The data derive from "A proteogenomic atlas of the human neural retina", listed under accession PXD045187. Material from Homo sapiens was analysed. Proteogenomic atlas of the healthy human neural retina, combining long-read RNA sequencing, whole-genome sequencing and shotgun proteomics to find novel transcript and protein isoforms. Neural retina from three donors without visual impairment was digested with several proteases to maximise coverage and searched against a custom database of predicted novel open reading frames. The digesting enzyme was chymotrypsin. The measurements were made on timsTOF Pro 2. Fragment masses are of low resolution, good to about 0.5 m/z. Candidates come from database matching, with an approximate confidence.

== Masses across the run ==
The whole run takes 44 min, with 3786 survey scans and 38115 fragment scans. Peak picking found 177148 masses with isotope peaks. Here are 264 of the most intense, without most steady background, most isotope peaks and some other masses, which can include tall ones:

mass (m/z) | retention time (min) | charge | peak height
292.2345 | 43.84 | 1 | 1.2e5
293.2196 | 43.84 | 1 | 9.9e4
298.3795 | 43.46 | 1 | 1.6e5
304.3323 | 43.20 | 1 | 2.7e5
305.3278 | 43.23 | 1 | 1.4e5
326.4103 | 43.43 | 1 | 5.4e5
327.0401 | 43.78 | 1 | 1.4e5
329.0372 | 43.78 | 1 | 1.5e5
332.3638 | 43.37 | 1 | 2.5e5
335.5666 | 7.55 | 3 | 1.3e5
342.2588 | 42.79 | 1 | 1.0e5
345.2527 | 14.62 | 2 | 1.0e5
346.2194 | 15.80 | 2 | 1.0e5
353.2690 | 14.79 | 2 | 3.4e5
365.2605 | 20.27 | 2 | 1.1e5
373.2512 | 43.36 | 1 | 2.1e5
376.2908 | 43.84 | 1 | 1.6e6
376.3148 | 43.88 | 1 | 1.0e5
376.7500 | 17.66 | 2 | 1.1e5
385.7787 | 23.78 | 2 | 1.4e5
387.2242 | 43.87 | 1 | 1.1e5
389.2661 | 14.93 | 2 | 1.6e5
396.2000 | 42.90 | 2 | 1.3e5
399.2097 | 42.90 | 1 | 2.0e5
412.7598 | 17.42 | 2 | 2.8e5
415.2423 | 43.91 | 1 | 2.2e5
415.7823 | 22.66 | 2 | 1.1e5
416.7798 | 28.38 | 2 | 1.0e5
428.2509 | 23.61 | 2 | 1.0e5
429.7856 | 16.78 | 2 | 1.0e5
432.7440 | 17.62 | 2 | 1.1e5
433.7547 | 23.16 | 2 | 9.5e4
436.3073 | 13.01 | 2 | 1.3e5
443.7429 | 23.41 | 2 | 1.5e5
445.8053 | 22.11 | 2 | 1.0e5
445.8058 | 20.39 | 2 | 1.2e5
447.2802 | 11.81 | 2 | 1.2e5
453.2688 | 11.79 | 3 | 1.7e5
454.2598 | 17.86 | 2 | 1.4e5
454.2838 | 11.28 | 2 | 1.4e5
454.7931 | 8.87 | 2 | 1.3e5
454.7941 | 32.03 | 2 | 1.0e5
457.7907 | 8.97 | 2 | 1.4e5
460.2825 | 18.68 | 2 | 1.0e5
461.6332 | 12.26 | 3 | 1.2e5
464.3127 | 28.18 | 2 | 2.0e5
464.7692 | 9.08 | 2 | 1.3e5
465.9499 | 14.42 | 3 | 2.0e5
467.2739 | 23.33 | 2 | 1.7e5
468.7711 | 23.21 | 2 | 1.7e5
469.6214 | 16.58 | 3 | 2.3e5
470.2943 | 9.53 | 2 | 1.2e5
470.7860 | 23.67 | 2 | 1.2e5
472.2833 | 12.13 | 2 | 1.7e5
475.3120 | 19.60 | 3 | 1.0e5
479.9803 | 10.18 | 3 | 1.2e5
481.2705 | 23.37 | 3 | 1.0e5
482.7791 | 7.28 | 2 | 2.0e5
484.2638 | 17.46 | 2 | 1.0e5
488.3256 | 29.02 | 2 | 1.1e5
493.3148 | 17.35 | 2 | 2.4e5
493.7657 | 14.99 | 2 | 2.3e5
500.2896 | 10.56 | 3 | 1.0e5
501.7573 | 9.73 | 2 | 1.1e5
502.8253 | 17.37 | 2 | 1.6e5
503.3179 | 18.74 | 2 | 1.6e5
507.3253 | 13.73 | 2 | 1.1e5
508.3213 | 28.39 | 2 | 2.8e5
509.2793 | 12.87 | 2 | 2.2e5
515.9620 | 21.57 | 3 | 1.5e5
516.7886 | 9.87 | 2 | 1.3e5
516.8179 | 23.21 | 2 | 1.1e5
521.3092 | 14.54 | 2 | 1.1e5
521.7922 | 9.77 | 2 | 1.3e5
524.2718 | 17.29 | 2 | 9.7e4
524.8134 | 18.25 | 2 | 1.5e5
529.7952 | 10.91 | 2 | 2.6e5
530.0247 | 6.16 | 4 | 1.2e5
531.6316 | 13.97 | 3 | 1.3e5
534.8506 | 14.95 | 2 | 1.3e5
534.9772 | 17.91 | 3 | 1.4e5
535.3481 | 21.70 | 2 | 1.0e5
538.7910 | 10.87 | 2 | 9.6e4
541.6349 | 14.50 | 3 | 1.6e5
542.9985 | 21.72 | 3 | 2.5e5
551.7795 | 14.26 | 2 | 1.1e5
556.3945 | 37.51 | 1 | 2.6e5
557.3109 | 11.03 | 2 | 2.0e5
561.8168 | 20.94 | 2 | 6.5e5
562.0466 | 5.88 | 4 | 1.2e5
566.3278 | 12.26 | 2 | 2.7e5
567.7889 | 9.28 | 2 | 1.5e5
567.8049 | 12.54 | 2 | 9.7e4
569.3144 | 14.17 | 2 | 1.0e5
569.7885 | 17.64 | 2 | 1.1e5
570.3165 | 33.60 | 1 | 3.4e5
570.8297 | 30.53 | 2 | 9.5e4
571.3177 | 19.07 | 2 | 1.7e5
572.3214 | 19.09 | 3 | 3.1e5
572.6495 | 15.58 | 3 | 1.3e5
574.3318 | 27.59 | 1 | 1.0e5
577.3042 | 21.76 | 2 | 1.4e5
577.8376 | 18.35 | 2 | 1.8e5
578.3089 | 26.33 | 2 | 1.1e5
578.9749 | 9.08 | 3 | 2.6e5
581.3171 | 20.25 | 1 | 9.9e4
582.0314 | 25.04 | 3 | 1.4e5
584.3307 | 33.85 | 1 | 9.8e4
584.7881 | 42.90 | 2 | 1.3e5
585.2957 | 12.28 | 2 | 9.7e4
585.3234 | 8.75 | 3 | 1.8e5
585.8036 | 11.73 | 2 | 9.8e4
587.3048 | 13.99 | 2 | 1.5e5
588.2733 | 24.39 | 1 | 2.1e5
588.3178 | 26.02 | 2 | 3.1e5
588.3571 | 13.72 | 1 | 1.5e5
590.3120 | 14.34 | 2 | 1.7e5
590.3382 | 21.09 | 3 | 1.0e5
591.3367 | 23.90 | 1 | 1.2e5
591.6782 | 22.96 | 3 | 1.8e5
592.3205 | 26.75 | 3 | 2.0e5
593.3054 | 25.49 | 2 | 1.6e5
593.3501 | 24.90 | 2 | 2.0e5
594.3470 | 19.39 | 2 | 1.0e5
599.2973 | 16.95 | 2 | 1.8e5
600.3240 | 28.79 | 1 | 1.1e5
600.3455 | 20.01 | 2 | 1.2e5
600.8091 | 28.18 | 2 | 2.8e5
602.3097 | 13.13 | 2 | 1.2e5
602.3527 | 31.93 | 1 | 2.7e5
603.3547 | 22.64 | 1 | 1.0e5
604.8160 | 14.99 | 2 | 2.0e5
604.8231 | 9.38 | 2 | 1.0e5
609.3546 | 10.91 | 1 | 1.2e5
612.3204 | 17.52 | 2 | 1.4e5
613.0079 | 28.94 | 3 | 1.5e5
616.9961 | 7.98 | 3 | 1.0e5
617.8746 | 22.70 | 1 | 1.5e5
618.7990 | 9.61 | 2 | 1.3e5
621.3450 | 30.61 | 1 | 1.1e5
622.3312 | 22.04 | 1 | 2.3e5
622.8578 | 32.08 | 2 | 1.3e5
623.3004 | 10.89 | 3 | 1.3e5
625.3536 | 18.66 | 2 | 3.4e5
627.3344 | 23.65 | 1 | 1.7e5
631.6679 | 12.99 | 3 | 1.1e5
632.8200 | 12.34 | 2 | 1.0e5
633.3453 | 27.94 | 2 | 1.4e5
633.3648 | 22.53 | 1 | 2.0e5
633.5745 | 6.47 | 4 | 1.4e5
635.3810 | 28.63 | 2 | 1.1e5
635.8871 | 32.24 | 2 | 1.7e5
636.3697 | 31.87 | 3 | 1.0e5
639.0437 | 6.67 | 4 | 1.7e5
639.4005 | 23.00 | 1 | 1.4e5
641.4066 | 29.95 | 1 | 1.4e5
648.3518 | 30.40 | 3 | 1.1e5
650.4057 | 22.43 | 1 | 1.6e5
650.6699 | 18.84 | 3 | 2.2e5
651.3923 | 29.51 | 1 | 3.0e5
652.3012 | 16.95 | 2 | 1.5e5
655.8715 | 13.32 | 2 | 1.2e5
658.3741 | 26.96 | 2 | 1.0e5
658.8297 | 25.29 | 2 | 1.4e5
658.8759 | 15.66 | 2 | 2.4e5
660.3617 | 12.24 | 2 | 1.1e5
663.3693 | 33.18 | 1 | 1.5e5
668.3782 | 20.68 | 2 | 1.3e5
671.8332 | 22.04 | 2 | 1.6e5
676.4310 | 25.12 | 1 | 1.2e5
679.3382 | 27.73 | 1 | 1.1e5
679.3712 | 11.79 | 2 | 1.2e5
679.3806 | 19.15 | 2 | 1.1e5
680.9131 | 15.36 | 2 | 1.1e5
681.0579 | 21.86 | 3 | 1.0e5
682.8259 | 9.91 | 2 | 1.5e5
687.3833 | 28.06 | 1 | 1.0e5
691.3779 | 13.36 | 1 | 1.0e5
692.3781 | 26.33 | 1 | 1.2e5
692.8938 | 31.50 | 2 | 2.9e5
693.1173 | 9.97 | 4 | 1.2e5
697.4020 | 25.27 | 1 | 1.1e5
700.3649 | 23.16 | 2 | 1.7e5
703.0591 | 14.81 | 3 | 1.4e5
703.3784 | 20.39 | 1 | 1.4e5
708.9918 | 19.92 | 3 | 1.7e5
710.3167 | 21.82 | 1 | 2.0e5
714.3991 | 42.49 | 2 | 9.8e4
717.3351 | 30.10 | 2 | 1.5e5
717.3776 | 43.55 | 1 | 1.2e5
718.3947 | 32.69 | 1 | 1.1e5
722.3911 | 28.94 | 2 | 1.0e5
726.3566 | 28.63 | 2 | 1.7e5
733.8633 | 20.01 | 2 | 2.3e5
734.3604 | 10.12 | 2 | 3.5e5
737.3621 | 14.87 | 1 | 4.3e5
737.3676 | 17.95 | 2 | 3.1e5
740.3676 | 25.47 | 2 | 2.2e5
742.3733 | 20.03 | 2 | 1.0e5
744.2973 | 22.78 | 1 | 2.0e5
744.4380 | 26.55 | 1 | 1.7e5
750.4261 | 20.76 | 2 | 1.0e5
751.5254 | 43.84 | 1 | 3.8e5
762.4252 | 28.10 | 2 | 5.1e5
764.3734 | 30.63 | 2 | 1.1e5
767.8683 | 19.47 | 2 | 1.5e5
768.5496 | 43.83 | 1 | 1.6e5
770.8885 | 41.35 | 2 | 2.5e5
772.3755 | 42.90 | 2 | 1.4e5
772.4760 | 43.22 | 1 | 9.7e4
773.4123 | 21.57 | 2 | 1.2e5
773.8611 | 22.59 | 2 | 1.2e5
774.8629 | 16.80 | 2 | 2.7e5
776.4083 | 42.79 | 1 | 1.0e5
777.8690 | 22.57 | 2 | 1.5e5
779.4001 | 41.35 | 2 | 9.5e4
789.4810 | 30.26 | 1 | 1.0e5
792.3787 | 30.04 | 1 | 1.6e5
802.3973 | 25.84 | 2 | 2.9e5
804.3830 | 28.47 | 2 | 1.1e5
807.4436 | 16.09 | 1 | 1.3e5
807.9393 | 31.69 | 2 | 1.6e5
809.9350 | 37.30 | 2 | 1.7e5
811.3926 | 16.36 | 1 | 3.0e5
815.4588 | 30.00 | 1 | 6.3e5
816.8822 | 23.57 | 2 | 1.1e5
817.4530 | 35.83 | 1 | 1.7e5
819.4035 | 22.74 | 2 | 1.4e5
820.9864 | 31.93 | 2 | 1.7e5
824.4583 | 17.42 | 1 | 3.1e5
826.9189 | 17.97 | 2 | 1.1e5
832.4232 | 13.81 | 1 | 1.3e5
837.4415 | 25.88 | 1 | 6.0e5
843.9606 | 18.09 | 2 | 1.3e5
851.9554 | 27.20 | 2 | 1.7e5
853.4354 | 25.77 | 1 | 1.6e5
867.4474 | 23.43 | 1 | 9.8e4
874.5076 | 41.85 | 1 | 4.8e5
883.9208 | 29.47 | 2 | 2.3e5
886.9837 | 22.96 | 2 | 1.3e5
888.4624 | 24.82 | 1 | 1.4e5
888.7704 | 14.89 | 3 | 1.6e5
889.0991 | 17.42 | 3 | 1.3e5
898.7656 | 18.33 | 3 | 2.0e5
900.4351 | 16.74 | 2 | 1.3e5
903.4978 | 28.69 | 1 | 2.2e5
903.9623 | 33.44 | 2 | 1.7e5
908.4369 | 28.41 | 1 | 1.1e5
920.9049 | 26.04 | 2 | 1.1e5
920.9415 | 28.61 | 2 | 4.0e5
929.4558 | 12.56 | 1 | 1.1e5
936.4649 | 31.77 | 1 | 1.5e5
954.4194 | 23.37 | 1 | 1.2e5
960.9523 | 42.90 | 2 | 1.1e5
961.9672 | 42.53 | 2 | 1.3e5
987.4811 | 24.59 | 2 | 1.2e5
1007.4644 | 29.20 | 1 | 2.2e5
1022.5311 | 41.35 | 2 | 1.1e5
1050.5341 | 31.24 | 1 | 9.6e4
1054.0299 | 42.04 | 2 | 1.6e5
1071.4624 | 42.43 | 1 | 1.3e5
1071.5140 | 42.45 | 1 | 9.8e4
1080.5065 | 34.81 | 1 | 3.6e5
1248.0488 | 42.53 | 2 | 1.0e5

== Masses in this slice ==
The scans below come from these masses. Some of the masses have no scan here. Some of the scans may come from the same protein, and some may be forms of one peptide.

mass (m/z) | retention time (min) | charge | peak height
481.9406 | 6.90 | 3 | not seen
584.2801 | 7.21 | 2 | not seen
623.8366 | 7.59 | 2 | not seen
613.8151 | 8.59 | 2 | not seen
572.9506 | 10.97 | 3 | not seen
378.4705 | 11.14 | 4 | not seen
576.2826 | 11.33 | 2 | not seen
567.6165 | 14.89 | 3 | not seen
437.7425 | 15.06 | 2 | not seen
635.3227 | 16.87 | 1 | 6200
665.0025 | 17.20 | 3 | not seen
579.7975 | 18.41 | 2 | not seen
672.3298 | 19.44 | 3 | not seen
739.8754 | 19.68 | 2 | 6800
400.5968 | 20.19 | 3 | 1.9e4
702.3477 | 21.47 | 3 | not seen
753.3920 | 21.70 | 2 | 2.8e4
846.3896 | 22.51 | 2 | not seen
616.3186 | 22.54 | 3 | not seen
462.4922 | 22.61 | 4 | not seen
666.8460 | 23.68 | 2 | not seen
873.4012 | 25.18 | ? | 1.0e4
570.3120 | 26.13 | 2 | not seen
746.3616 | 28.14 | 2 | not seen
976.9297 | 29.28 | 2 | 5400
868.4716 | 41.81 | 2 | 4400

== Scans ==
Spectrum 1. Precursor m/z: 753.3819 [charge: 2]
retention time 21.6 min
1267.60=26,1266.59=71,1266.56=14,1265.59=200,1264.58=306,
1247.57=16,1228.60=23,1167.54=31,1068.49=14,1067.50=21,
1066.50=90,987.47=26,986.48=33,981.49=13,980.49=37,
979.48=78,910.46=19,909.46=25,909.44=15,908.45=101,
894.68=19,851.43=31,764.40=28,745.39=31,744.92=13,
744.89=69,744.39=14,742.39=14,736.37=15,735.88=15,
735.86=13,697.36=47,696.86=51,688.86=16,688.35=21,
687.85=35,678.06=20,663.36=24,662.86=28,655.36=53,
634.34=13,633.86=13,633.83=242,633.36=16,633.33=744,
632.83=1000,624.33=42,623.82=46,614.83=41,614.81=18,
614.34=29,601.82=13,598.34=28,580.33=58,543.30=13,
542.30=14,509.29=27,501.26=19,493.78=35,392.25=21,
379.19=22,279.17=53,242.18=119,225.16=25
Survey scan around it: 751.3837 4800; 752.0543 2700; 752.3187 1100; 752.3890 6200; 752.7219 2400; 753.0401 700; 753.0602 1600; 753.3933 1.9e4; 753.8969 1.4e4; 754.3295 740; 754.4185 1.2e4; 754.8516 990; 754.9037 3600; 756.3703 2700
Matched peaks:
- 279.17: y2 +PY
- 392.25: y3 +L
- 663.36: y5 +DR
- 764.40: y6 +T
- 851.43: y7 +S
- 908.45: y8 +G
- 979.48: y9 +A
- 1066.50: y10 +S
- 1167.54: y11 +T
- 1264.58: y12 +P
- 632.83: y12++
- 696.86: y13++ +Q
- 242.18: b2 +IQ
- 598.34: b6
- 655.36: b7 +G
- 742.39: b8 +S
- 614.34: b12++
- 662.86: b13++ +P
- 623.82: y12-H2O++
- 687.85: y13-H2O++
- 225.16: b2-NH3
- 509.29: b5-H2O
- 580.33: b6-H2O
- 909.44: y8 iso1
- 980.49: y9 iso1
- 1067.50: y10 iso1
- 1265.59: y12 iso1
Putative IDs:
  IQPTSAGSTDRLPY: firm
Protein: Isoform 4 of Microtubule-associated protein 2 (MAP2, P11137-4)

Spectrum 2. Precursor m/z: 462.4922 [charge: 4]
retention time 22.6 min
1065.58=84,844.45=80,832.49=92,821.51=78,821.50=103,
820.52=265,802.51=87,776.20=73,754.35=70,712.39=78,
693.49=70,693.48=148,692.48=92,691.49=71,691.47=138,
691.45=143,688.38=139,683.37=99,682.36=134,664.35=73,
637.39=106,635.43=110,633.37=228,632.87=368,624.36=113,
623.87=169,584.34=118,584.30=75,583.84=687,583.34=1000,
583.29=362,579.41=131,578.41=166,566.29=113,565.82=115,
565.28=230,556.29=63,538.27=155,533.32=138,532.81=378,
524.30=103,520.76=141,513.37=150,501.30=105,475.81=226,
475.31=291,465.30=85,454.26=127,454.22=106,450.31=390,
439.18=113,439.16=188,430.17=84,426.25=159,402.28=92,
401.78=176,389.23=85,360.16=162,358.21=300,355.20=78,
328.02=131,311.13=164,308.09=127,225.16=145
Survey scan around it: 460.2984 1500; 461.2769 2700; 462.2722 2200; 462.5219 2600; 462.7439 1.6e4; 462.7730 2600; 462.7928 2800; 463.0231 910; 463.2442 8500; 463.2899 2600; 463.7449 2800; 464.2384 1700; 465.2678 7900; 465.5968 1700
Matched peaks:
- 450.31: y3 +KRF
- 578.41: y4 +K
- 691.45: y5 +I
- 820.52: y6 +E
- 475.31: y7++ +E
- 532.81: y8++ +D
- 632.87: y10++ +VT
- 454.26: b4
- 682.36: b6 +EV
- 635.43: b11++
- 802.51: y6-H2O
- 225.16: b2-NH3
- 565.28: b5-H2O
- 664.35: b6-H2O
- 754.35: b13-H2O++
- 832.49: b14-H2O++
- 426.25: a4
- 583.29: b5 or y9++
- 821.50: y6 iso1
Putative IDs:
  QIDPEVTDEEIKKRF: firm
Protein: DnaJ homolog subfamily C member 8 (DNAJC8, O75937)

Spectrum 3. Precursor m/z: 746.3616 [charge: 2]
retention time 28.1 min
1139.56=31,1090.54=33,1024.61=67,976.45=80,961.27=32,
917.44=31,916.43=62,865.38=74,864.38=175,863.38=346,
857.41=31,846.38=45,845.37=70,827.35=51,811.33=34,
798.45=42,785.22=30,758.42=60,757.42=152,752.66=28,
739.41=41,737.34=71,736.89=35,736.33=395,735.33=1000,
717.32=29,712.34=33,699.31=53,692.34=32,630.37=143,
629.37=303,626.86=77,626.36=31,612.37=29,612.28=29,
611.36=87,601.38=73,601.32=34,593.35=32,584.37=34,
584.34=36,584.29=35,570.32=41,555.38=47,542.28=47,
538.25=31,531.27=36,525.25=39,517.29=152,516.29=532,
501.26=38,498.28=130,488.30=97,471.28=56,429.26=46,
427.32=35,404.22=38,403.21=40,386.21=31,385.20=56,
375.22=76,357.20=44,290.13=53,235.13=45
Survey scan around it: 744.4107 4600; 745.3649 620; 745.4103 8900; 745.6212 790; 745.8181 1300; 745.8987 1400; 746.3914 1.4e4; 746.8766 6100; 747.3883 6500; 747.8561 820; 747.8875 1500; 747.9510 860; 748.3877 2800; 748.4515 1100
Matched peaks:
- 235.13: y2 +TD
- 735.33: y8
- 863.38: y9 +Q
- 976.45: y10 +I
- 290.13: b3 +SDS
- 403.21: b4 +L
- 516.29: b5 +L
- 629.37: b6 +I
- 757.42: b7 +Q
- 717.32: y8-H2O
- 845.37: y9-H2O
- 385.20: b4-H2O
- 498.28: b5-H2O
- 611.36: b6-H2O
- 739.41: b7-H2O
- 1024.61: b10-H2O
- 375.22: a4
- 488.30: a5
- 601.38: a6
- 517.29: b5 iso1
- 612.28: b6-H2O iso1
- 630.37: b6 iso1
- 736.33: y8 iso1
- 758.42: b7 iso1
- 864.38: y9 iso1
Putative IDs:
  SDSLLIQPTSAGSTD: good
Protein: Isoform 4 of Microtubule-associated protein 2 (MAP2, P11137-4)

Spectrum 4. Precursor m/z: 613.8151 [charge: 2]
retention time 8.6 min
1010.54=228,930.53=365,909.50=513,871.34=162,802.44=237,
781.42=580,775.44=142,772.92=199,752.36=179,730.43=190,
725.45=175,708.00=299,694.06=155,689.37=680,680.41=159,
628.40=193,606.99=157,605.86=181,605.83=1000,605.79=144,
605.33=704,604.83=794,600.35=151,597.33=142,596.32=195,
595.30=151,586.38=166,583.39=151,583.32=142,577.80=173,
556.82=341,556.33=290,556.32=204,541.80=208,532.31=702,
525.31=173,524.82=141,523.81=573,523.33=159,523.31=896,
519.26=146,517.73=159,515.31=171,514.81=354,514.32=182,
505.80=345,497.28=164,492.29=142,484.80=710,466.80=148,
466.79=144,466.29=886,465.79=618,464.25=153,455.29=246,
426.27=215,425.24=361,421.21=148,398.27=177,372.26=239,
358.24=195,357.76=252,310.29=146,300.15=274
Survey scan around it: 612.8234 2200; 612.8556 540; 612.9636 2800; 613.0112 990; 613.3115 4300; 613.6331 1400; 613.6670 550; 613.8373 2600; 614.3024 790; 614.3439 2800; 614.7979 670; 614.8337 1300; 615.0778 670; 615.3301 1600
Matched peaks:
- 425.24: y3 +KDY
- 781.42: y6 +KDL
- 909.50: y7 +K
- 455.29: y7++
- 1010.54: y8 +T
- 505.80: y8++
- 689.37: b6
- 802.44: b7 +L
- 930.53: b8 +K
- 465.79: b8++
- 523.31: b9++ +D
- 300.15: b3-H2O
- 556.32: b5-H2O or y9++
- 604.83: parent-H2O++
Putative IDs:
  DTTKKDLKDY: firm
Protein: Heterogeneous nuclear ribonucleoprotein D0 (HNRNPD, Q14103)

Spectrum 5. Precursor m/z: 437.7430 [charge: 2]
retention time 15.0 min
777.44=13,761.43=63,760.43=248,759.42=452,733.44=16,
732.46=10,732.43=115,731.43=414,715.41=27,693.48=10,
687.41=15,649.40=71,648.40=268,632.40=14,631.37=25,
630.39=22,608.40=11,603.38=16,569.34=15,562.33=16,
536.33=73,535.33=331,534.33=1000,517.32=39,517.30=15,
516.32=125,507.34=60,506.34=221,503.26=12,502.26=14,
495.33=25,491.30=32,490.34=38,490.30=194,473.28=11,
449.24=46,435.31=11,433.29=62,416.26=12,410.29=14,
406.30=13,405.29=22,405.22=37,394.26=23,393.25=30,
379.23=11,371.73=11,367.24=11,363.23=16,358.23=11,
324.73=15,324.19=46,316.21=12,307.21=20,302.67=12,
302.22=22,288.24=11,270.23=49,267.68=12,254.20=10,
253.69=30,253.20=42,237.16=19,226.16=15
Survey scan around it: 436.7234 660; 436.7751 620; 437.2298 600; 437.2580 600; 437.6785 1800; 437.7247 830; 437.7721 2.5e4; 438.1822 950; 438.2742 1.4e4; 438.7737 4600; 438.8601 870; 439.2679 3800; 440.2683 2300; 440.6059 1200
Matched peaks:
- 270.23: b2 +LR
- 433.29: b3 +Y
- 534.33: b4 +T
- 631.37: b5 +P
- 759.42: b6 +Q
- 324.19: y3-NH3
- 253.20: b2-NH3
- 516.32: b4-H2O
- 405.22: a3
- 506.34: a4
- 731.43: a6
- 535.33: b4 iso1
- 760.43: b6 iso1
Putative IDs:
  LRYTPQP: good
Protein: Peroxiredoxin-6 (PRDX6, P30041)

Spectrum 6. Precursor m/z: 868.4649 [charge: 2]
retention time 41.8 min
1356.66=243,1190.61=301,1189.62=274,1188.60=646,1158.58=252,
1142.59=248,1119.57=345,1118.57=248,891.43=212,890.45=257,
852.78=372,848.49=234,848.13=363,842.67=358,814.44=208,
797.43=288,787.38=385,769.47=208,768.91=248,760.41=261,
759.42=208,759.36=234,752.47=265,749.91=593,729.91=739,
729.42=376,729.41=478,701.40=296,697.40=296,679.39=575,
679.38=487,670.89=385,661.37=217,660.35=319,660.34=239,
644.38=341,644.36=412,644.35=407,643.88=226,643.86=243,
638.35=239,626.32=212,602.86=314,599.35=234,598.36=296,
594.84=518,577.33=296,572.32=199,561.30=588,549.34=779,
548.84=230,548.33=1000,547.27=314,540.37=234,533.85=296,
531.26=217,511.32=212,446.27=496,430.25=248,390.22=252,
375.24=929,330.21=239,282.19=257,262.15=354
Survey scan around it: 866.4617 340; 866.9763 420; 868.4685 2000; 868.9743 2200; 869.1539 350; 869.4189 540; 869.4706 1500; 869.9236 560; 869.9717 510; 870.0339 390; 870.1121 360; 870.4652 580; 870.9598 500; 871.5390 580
Matched peaks:
- 548.33: y5
- 848.49: y8 +KTA
- 262.15: b2 +NF
- 375.24: b3 +I
- 446.27: b4 +A
- 561.30: b5 +D
- 660.35: b6 +V
- 759.36: b7 +V
- 1188.60: b11
- 594.84: b11++
- 1356.66: b13 +PA
- 531.26: y5-NH3
- 1189.62: b11 iso1
Putative IDs:
  NFIADVVEKTAPAVVY: firm
Protein: Serine protease HTRA2, mitochondrial (HTRA2, O43464)

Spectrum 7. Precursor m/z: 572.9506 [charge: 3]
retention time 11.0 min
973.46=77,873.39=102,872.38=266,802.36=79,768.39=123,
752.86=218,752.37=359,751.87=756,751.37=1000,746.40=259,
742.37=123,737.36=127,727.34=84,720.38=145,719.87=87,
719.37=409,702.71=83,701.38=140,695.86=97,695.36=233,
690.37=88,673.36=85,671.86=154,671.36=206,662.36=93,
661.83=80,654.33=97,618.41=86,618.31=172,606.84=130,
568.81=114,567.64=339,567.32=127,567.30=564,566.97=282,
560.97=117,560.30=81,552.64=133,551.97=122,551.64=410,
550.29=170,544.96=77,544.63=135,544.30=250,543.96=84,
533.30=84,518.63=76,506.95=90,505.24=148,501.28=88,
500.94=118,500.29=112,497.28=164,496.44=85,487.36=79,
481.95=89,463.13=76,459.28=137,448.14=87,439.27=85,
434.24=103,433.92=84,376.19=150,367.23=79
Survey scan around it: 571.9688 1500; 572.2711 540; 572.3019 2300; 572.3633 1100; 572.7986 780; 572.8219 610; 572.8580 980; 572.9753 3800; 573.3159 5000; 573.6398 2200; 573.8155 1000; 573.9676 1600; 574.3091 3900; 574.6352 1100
Matched peaks:
- 439.27: y3 +EQY
- 567.30: y4 +K
- 654.33: y5 +S
- 872.38: y7 +AM(+15.99)
- 367.23: y9+++ +KV
- 606.84: y10++ +I
- 671.36: y11++ +E
- 751.37: y12++ +C(+57.02)
- 376.19: b3 +SKC(+57.02)
- 505.24: b4 +E
- 618.31: b5 +I
- 746.40: b6 +K
- 768.39: b13++
- 487.36: b4-H2O
- 550.29: y9++ or y4-NH3
- 873.39: y7 iso1
Putative IDs:
  SKC(+57.02)EIKVAM(+15.99)SKEQY: good
Protein: Heterogeneous nuclear ribonucleoprotein D0 (HNRNPD, Q14103)

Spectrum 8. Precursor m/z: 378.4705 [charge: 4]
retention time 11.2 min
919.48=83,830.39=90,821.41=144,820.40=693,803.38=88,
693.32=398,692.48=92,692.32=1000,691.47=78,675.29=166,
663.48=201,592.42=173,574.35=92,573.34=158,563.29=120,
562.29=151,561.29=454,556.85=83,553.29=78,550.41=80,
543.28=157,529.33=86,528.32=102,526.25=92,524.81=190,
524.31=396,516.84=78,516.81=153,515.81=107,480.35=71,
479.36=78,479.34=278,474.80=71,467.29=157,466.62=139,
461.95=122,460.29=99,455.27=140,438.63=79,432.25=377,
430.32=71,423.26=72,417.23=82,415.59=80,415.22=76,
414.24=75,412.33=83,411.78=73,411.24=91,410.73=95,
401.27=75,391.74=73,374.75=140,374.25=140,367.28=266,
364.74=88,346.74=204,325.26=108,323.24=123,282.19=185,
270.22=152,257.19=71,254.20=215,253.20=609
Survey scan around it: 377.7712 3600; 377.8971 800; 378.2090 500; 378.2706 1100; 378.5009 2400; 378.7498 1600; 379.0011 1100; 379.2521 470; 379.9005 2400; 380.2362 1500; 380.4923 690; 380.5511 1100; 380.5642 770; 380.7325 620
Matched peaks:
- 432.25: y3 +QRE
- 561.29: y4 +E
- 692.32: y5 +M
- 820.40: y6 +K
- 919.48: y7 +V
- 460.29: y7++
- 524.31: y8++ +K
- 270.22: b2 +LR
- 367.28: b3 +P
- 592.42: b5 +PK
- 691.47: b6 +V
- 414.24: y3-H2O
- 415.22: y3-NH3
- 543.28: y4-H2O
- 675.29: y5-NH3
- 803.38: y6-NH3
- 253.20: b2-NH3
- 401.27: b7-H2O++
- 410.73: y6++ or b7++
- 374.25: parent-H2O++++
- 562.29: y4 iso1
- 821.41: y6 iso1
Putative IDs:
  LRPPKVKMEQRE: good
Protein: DnaJ homolog subfamily C member 8 (DNAJC8, O75937)

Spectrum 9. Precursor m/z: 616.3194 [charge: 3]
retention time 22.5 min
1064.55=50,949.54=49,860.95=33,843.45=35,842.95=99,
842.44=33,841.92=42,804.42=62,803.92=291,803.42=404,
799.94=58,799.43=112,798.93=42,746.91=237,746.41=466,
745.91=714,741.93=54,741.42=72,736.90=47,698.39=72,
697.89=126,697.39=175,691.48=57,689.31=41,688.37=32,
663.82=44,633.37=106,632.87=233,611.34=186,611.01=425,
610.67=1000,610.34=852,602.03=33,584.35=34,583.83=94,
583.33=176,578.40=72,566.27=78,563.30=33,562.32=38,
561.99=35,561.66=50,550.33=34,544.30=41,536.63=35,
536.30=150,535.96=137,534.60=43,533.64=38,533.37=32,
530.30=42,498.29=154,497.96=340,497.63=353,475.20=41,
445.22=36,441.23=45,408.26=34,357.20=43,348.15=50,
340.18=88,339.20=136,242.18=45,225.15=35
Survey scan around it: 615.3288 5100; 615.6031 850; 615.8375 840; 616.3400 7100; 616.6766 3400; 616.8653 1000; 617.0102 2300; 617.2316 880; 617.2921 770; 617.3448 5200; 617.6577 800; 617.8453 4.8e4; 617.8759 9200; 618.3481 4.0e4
The same neutral mass as scan 2, in a different charge state and at about the same time. Recurring here: scan 2's y4, y5, y7++ and y10++.
Matched peaks:
- 578.40: y4
- 691.48: y5 +I
- 949.54: y7 +EE
- 475.20: y7++
- 1064.55: y8 +D
- 632.87: y10++ +VT
- 697.39: y11++ +E
- 745.91: y12++ +P
- 497.63: y12+++
- 803.42: y13++ +D
- 536.30: y13+++
- 242.18: b2 +QI
- 357.20: b3 +D
- 225.15: b2-NH3
- 339.20: b3-H2O
- 566.27: b5-NH3
- 583.33: b5 or y9++
- 610.67: parent-H2O+++
Putative IDs:
  QIDPEVTDEEIKKRF: firm
Protein: DnaJ homolog subfamily C member 8 (DNAJC8, O75937)

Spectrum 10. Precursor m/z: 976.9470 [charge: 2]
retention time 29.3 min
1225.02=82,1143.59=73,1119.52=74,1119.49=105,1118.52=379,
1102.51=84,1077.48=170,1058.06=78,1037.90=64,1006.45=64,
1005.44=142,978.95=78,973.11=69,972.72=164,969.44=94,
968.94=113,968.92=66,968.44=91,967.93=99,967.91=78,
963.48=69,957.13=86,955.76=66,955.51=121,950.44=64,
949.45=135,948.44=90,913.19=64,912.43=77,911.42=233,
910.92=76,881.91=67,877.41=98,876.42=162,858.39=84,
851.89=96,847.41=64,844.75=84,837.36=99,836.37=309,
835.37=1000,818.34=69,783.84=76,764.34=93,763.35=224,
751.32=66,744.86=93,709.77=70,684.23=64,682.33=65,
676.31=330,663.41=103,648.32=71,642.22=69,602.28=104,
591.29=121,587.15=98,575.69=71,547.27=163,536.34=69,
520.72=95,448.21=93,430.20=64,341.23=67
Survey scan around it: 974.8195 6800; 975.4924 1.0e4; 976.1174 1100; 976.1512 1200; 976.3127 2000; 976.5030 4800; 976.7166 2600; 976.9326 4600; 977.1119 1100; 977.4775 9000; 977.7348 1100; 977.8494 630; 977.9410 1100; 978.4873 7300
Matched peaks:
- 591.29: y5
- 835.37: y7 +PM(+15.99)
- 948.44: y8 +L
- 1077.48: y9 +E
- 448.21: b5
- 547.27: b6 +V
- 676.31: b7 +E
- 763.35: b8 +S
- 876.42: b9 +I
- 1005.44: b10 +E
- 1118.52: b11 +L
- 818.34: y7-NH3
- 430.20: b5-H2O
- 858.39: b9-H2O
- 648.32: a7
- 967.93: parent-H2O++
- 764.34: b8 iso1
- 836.37: y7 iso1
- 877.41: b9 iso1
- 1006.45: b10 iso1
- 1119.49: b11 iso1
Putative IDs:
  GGFGEVESIELPM(+15.99)DNKTN: firm
Protein: Heterogeneous nuclear ribonucleoprotein D0 (HNRNPD, Q14103)

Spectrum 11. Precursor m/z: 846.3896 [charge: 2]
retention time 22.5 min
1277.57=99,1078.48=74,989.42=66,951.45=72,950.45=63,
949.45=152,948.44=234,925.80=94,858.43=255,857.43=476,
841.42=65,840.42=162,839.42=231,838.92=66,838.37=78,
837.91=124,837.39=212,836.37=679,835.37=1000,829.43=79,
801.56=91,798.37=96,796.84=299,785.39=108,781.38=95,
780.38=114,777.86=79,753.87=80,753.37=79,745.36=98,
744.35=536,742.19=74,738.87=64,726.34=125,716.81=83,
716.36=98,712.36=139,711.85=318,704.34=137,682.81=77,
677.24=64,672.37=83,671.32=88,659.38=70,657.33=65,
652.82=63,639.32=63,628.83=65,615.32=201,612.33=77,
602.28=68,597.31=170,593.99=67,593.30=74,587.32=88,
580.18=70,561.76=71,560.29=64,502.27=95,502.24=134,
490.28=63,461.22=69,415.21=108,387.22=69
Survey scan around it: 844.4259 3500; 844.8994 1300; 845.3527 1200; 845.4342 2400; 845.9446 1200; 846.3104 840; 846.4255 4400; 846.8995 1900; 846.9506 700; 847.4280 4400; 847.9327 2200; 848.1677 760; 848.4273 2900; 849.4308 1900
Relative to scan 10, the neutral mass is about 261.11 Da lighter. Recurring here: that scan's y7 and y8. Shifted by that mass: scan 10's b7 to 415.21 (b4 here), b8 to 502.24 (b5 here), b9 to 615.32 (b6 here), b10 to 744.35 (b7 here), b11 to 857.43 (b8 here).
Matched peaks:
- 835.37: y7
- 948.44: y8 +L
- 1277.57: y11 +SIE
- 639.32: y11++
- 753.37: y13++ +VE
- 415.21: b4
- 502.24: b5 +S
- 615.32: b6 +I
- 744.35: b7 +E
- 857.43: b8 +L
- 780.38: b14++
- 597.31: b6-H2O
- 726.34: b7-H2O
- 839.42: b8-H2O
- 387.22: a4
- 587.32: a6
- 716.36: a7
- 829.43: a8
- 745.36: b7 iso1
- 836.37: y7 iso1
- 858.43: b8 iso1
- 949.45: y8 iso1
Putative IDs:
  GEVESIELPM(+15.99)DNKTN: firm
Protein: Heterogeneous nuclear ribonucleoprotein D0 (HNRNPD, Q14103)

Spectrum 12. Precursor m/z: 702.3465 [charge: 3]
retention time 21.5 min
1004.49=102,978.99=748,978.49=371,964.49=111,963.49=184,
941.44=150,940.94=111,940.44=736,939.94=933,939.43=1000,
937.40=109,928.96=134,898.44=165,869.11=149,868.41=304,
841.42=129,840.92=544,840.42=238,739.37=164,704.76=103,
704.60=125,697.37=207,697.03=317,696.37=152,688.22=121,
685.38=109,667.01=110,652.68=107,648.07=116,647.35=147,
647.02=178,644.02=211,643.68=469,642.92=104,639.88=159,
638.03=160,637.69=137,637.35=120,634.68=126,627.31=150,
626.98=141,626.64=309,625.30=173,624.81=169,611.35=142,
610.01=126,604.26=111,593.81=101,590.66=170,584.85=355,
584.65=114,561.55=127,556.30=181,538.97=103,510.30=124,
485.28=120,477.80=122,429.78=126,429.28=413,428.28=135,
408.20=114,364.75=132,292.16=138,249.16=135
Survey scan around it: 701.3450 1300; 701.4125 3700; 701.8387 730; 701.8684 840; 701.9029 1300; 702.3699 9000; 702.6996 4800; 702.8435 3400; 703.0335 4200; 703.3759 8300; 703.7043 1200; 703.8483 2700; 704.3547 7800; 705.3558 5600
Matched peaks:
- 249.16: y2 +VM
- 937.40: y8
- 624.81: y11++ +PVD
- 685.38: b6
- 429.28: b8++ +AT
- 477.80: b9++ +P
- 584.85: b11++ +VD
- 928.96: b17++
- 978.99: b18++ +V
- 739.37: b7-NH3
- 840.42: b8-NH3
Putative IDs:
  TAEKRVATPVDWKDGDSVM: good
Protein: Peroxiredoxin-6 (PRDX6, P30041)

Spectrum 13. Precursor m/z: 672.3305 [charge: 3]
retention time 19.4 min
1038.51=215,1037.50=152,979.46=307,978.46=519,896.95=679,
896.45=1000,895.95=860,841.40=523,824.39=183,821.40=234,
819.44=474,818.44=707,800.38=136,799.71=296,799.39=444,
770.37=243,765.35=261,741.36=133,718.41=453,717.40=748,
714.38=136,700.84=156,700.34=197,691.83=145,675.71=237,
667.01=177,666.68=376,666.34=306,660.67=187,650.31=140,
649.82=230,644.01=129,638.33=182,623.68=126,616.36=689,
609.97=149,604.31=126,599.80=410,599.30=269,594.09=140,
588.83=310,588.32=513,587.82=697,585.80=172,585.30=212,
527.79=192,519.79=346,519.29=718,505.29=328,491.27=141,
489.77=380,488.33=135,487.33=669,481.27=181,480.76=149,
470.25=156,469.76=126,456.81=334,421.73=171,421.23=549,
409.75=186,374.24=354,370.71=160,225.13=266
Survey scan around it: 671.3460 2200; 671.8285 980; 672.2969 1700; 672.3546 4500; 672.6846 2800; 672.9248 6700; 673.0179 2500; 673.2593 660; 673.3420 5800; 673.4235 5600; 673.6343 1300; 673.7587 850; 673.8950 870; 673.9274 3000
Matched peaks:
- 374.24: y4
- 487.33: y5 +L
- 616.36: y6 +E
- 717.40: y7 +T
- 818.44: y8 +T
- 409.75: y8++
- 978.46: y9 +C(+57.02)
- 489.77: y9++
- 587.82: y11++ +PV
- 638.33: y12++ +T
- 895.95: y16++
- 225.13: b2 +SH
- 370.71: b6++
- 841.40: b7 +T
- 421.23: b7++
- 469.76: b8++ +P
- 1037.50: b9 +V
- 519.29: b9++
- 649.82: b11++ +C(+57.02)T
- 821.40: b14++ +TEL
- 480.76: y9-H2O++
- 824.39: b7-NH3
- 599.30: b10++ or y6-NH3
- 700.34: b12++ or y7-NH3
- 666.68: parent-H2O+++
- 488.33: y5 iso1
- 718.41: y7 iso1
- 819.44: y8 iso1
- 979.46: y9 iso1
Putative IDs:
  SHPRDFTPVC(+57.02)TTELGRAA: firm
Protein: Peroxiredoxin-6 (PRDX6, P30041)

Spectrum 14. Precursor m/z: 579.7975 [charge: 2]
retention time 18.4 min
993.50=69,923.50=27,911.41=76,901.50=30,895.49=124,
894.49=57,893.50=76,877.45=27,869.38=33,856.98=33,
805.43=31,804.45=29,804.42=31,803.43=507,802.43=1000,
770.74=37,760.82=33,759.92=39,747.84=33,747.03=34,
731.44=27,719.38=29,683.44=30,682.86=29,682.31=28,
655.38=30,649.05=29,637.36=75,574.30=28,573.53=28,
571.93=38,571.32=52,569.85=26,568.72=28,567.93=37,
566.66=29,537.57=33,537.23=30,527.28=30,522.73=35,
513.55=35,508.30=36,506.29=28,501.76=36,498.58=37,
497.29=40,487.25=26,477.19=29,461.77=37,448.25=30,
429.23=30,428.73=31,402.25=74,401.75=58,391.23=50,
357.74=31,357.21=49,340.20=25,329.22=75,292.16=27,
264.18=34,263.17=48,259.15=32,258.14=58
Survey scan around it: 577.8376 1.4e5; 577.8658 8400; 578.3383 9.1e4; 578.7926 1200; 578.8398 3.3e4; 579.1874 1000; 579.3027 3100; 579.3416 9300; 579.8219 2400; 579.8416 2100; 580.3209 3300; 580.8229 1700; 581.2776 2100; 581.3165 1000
Matched peaks:
- 391.23: y4
- 802.43: y8
- 901.50: y9 +V
- 258.14: b3 +AGE
- 357.21: b4 +V
- 993.50: b11
- 329.22: a4
- 803.43: y8 iso1
Putative IDs:
  AGEVPARSPGAF: good
Protein: Epsin-1 (EPN1, Q9Y6I3)

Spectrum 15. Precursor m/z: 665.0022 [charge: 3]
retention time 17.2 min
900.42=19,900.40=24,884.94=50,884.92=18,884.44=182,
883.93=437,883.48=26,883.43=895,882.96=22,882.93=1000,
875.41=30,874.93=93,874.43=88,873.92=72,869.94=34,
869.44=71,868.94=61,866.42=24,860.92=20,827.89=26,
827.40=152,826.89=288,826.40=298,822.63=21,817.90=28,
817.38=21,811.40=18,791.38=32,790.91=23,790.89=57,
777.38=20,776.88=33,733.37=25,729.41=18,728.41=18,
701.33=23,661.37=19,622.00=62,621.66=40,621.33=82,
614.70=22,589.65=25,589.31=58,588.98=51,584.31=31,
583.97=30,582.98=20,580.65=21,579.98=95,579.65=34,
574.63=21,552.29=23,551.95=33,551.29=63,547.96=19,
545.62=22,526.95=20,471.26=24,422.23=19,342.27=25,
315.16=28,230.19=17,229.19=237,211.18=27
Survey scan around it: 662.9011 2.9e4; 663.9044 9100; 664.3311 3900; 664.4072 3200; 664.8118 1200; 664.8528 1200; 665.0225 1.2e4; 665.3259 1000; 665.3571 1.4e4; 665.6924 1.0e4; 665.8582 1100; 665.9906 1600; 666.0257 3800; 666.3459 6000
Matched peaks:
- 229.19: y2 +PL
- 342.27: y3 +L
- 315.16: b3 +GEQ
- 701.33: b6 +EKE
- 900.40: b8 +AQ
- 790.89: b14++
- 826.40: b15++ +A
- 882.93: b16++ +L
- 621.33: b17+++ +P
- 211.18: y2-H2O
Putative IDs:
  GEQEKEAQHKDQTAALPL: good
Protein: Microtubule-associated protein 2 (MAP2, P11137)

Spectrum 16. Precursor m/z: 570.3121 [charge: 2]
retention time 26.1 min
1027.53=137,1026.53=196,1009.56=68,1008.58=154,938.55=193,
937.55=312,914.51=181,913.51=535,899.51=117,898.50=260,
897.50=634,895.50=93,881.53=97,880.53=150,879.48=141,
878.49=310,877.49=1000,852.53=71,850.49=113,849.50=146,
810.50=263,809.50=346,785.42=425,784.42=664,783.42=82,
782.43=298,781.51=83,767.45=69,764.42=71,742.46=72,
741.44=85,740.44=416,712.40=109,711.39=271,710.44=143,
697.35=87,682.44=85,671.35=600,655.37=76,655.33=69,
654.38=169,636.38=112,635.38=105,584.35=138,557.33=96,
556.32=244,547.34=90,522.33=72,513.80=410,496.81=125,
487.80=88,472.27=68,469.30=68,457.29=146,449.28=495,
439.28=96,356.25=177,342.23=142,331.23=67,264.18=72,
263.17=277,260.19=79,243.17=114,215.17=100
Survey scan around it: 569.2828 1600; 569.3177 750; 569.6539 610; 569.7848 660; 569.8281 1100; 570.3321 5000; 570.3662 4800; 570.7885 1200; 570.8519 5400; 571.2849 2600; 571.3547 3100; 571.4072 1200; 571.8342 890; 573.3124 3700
Matched peaks:
- 263.17: y2 +PF
- 556.32: y4 +RH
- 671.35: y5 +D
- 784.42: y6 +L
- 897.50: y7 +I
- 449.28: y7++
- 1026.53: y8 +E
- 513.80: y8++
- 243.17: b2 +IE
- 356.25: b3 +I
- 469.30: b4 +L
- 584.35: b5 +D
- 740.44: b6 +R
- 877.49: b7 +H
- 439.28: b7++
- 487.80: b8++ +P
- 767.45: y6-NH3
- 1008.58: y8-H2O
- 215.17: a2
- 849.50: a7
- 557.33: y4 iso1
- 741.44: b6 iso1
- 785.42: y6 iso1
- 878.49: b7 iso1
- 898.50: y7 iso1
- 1027.53: y8 iso1
Putative IDs:
  IEILDRHPF: firm
Protein: Serine protease HTRA2, mitochondrial (HTRA2, O43464)

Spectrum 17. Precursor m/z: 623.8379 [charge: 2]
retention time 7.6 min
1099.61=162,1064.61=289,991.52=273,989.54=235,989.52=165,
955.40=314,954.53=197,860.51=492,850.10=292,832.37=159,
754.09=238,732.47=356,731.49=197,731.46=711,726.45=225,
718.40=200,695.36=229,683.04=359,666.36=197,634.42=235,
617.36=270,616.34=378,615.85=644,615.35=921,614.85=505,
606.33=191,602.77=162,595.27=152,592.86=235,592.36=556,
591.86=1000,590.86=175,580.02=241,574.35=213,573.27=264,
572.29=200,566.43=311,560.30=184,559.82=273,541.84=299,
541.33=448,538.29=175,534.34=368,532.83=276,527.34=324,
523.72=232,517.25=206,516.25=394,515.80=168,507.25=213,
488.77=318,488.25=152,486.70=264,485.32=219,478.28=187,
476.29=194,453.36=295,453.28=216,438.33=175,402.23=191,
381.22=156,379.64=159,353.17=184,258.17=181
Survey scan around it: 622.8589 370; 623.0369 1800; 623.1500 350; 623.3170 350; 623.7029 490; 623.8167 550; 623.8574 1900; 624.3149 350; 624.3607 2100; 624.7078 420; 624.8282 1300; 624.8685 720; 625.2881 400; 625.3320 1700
Matched peaks:
- 634.42: y5
- 731.46: y6 +P
- 860.51: y7 +E
- 989.54: y8 +E
- 559.82: y9++ +E
- 258.17: b2 +KE
- 516.25: b4 +EE
- 541.33: b9++
- 595.27: b5-H2O
- 695.36: b6-NH3
- 1064.61: b9-NH3
- 488.25: a4
- 614.85: parent-H2O++
Putative IDs:
  KEEEPVKKIM(+15.99): firm
Protein: Heterogeneous nuclear ribonucleoprotein D0 (HNRNPD, Q14103)

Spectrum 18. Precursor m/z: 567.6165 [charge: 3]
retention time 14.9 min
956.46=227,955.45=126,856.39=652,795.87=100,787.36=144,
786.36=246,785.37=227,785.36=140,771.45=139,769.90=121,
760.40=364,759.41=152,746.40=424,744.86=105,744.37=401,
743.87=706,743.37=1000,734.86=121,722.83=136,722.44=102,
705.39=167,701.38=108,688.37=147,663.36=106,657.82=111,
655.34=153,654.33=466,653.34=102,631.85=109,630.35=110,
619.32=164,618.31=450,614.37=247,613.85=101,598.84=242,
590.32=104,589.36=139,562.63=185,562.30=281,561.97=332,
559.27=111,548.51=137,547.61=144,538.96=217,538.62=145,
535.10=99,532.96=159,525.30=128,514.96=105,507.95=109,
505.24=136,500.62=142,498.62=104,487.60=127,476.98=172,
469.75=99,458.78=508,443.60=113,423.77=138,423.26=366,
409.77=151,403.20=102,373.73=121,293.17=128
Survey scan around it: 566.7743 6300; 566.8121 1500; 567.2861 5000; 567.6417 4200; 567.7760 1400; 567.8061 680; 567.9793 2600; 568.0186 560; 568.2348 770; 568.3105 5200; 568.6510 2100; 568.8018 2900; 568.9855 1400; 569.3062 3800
Compared with scan 7, this peptide measures about 16.00 Da lighter. Shared peaks include that scan's b4, b5, b6 and y5. Moved by the same mass, divided by the ion's charge: scan 7's b13++ to 760.40, y7 to 856.39, y10++ to 598.84, y11++ to 663.36, y12++ to 743.37.
Matched peaks:
- 654.33: y5
- 785.37: y6 +M
- 856.39: y7 +A
- 955.45: y8 +V
- 598.84: y10++ +IK
- 663.36: y11++ +E
- 743.37: y12++ +C(+57.02)
- 505.24: b4
- 618.31: b5 +I
- 746.40: b6 +K
- 373.73: b6++
- 423.26: b7++ +V
- 458.78: b8++ +A
- 631.85: b11++ +MSK
- 760.40: b13++ +EQ
- 293.17: y2-NH3
- 561.97: parent-H2O+++
- 619.32: b5 iso1
- 655.34: y5 iso1
Putative IDs:
  SKC(+57.02)EIKVAMSKEQY: firm
Protein: Heterogeneous nuclear ribonucleoprotein D0 (HNRNPD, Q14103)

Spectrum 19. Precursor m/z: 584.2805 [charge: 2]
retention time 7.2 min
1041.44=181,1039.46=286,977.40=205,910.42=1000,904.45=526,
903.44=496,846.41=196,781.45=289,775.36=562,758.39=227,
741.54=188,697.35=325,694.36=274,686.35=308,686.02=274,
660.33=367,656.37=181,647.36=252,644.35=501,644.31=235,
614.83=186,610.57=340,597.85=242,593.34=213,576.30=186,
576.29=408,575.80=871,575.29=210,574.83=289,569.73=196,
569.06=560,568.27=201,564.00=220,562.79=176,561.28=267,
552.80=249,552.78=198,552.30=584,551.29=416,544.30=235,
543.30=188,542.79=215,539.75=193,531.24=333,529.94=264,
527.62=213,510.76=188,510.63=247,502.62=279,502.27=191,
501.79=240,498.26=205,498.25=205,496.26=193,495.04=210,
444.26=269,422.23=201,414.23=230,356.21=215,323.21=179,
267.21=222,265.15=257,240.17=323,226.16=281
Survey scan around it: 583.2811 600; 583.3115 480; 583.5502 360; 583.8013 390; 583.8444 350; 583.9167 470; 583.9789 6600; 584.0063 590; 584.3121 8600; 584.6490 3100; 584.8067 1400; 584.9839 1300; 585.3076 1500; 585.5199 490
Matched peaks:
- 265.15: y2 +VM(+15.99)
- 694.36: y6
- 910.42: y8 +SE
- 1039.46: y9 +E
- 561.28: b5
- 660.33: b6 +V
- 775.36: b7 +D
- 903.44: b8 +K
- 240.17: b2-H2O
- 543.30: b5-H2O
- 544.30: b5-NH3
- 758.39: b7-NH3
- 575.29: parent-H2O++
Putative IDs:
  KESESVDKVM(+15.99): firm
Protein: Heterogeneous nuclear ribonucleoprotein D0 (HNRNPD, Q14103)

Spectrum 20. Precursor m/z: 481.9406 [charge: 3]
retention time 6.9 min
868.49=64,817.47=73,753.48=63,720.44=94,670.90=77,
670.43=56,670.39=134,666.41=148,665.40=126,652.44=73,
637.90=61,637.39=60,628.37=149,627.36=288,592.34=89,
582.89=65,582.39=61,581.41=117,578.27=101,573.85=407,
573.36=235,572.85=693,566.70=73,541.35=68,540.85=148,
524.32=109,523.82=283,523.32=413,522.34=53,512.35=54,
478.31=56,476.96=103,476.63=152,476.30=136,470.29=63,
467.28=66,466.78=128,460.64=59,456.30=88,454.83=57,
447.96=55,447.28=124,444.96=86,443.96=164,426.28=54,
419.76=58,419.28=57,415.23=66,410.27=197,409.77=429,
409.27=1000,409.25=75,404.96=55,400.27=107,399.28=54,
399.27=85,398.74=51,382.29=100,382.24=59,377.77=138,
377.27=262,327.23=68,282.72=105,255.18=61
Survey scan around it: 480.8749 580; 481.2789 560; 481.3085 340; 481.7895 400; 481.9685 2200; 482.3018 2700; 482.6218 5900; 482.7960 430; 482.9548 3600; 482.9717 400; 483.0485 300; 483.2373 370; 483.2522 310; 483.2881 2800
Matched peaks:
- 592.34: y5
- 720.44: y6 +K
- 817.47: y7 +P
- 409.27: y7++
- 466.78: y8++ +D
- 523.32: y9++ +I
- 572.85: y10++ +V
- 665.40: y12++ +GK
- 399.27: b4
- 512.35: b5 +I
- 627.36: b6 +D
- 382.29: b4-NH3 or y10+++
- 476.30: parent-H2O+++
- 628.37: b6 iso1
Putative IDs:
  NGKVIDPKRAKAM(+15.99): firm
Protein: Heterogeneous nuclear ribonucleoprotein D0 (HNRNPD, Q14103)

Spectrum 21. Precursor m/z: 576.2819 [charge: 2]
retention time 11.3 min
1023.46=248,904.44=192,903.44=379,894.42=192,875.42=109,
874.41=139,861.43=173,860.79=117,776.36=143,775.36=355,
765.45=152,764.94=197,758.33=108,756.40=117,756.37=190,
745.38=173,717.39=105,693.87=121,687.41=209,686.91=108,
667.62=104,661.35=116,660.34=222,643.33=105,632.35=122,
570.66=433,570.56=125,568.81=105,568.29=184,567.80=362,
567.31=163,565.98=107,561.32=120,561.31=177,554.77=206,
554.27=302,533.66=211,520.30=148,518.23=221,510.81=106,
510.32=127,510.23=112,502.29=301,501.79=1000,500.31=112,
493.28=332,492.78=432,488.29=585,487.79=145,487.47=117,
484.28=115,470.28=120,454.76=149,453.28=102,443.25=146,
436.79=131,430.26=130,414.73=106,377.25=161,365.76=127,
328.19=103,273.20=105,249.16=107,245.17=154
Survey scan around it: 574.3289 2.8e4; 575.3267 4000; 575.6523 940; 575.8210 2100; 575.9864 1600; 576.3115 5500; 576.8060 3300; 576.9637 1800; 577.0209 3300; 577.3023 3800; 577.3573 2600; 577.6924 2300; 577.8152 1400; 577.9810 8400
Compared with scan 19, this peptide measures about 16.00 Da lighter. Shared peaks include scan 19's b5, b6, b7 and b8. Moved by the same mass: scan 19's y2 to 249.16, y8 to 894.42, y9 to 1023.46.
Matched peaks:
- 249.16: y2 +VM
- 377.25: y3 +K
- 894.42: y8
- 1023.46: y9 +E
- 561.31: b5
- 660.34: b6 +V
- 775.36: b7 +D
- 903.44: b8 +K
- 501.79: b9++ +V
- 328.19: b3-NH3
- 643.33: b6-NH3
- 758.33: b7-NH3
- 567.31: parent-H2O++
- 776.36: b7 iso1
- 904.44: b8 iso1
Putative IDs:
  KESESVDKVM: firm
Protein: Heterogeneous nuclear ribonucleoprotein D0 (HNRNPD, Q14103)

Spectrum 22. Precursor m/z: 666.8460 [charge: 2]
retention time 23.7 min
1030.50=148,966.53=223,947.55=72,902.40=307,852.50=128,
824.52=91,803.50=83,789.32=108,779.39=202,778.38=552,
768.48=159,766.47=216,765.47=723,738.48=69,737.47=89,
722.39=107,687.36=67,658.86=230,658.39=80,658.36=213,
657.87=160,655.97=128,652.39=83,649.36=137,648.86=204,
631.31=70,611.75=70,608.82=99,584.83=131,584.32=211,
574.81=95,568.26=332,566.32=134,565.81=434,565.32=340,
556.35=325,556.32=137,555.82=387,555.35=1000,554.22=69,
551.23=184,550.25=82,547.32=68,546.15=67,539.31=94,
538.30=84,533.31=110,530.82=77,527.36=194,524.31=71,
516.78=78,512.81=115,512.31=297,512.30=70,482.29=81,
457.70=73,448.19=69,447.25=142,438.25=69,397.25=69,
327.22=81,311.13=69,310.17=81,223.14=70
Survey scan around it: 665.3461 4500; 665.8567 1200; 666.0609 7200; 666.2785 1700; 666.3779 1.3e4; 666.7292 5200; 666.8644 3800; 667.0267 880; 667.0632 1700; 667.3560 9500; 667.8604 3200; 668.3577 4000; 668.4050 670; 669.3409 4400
Matched peaks:
- 223.14: y2 +GF
- 568.26: y6
- 778.38: y8 +PI
- 327.22: b3 +LGR
- 555.35: b5 +EV
- 652.39: b6 +P
- 765.47: b7 +I
- 852.50: b8 +S
- 966.53: b9 +N
- 512.31: b10++ +G
- 555.82: b11++ +S
- 584.32: b12++ +G
- 550.25: y6-H2O
- 551.23: y6-NH3
- 438.25: b4-H2O
- 538.30: b5-NH3
- 527.36: a5
- 737.47: a7
- 824.52: a8
- 310.17: y3 or b3-NH3
- 657.87: parent-H2O++
- 766.47: b7 iso1
- 779.39: y8 iso1
Putative IDs:
  LGREVPISNGSGF: firm
Protein: Serine protease HTRA2, mitochondrial (HTRA2, O43464)

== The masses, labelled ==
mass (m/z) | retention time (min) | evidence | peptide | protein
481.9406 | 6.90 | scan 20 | NGKVIDPKRAKAM(+15.99) | HNRNPD
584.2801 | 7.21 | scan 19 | KESESVDKVM(+15.99) | HNRNPD
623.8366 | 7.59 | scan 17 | KEEEPVKKIM(+15.99) | HNRNPD
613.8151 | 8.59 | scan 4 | DTTKKDLKDY | HNRNPD
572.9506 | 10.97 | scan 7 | SKC(+57.02)EIKVAM(+15.99)SKEQY | HNRNPD
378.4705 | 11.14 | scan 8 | LRPPKVKMEQRE | DNAJC8
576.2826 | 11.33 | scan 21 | KESESVDKVM | HNRNPD
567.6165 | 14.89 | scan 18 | SKC(+57.02)EIKVAMSKEQY | HNRNPD
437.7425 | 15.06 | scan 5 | LRYTPQP | PRDX6
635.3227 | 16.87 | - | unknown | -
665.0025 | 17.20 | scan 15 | GEQEKEAQHKDQTAALPL | MAP2
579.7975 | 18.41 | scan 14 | AGEVPARSPGAF | EPN1
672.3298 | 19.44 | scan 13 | SHPRDFTPVC(+57.02)TTELGRAA | PRDX6
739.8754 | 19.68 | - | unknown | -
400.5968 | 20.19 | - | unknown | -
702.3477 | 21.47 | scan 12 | TAEKRVATPVDWKDGDSVM | PRDX6
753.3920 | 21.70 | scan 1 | IQPTSAGSTDRLPY | MAP2
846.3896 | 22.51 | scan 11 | GEVESIELPM(+15.99)DNKTN | HNRNPD
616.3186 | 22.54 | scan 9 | QIDPEVTDEEIKKRF | DNAJC8
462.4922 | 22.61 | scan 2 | QIDPEVTDEEIKKRF | DNAJC8
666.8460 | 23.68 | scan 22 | LGREVPISNGSGF | HTRA2
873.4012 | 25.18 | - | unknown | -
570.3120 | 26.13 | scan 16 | IEILDRHPF | HTRA2
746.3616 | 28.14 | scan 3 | SDSLLIQPTSAGSTD | MAP2
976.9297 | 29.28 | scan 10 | GGFGEVESIELPM(+15.99)DNKTN | HNRNPD
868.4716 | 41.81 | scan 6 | NFIADVVEKTAPAVVY | HTRA2

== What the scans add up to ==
- Scans 1 and 3: 2 peptides of Isoform 4 of Microtubule-associated protein 2 (MAP2, P11137-4). These scans cover residues 205-223 of its 559 residues.
- Scans 2, 8 and 9: 2 peptides of DnaJ homolog subfamily C member 8 (DNAJC8, O75937). These scans cover residues 63-77 and 242-253 of its 253 residues.
- Scans 4, 7, 10, 11, 17, 18, 19, 20 and 21: 7 peptides of Heterogeneous nuclear ribonucleoprotein D0 (HNRNPD, Q14103). These scans cover residues 107-116, 146-155, 163-175, 203-220, 231-240 and 250-263 of its 355 residues.
- Scans 5, 12 and 13: 3 peptides of Peroxiredoxin-6 (PRDX6, P30041). These scans cover residues 38-55, 170-188 and 218-224 of its 224 residues.
- Scans 6, 16 and 22: 3 peptides of Serine protease HTRA2, mitochondrial (HTRA2, O43464). These scans cover residues 148-185 of its 458 residues.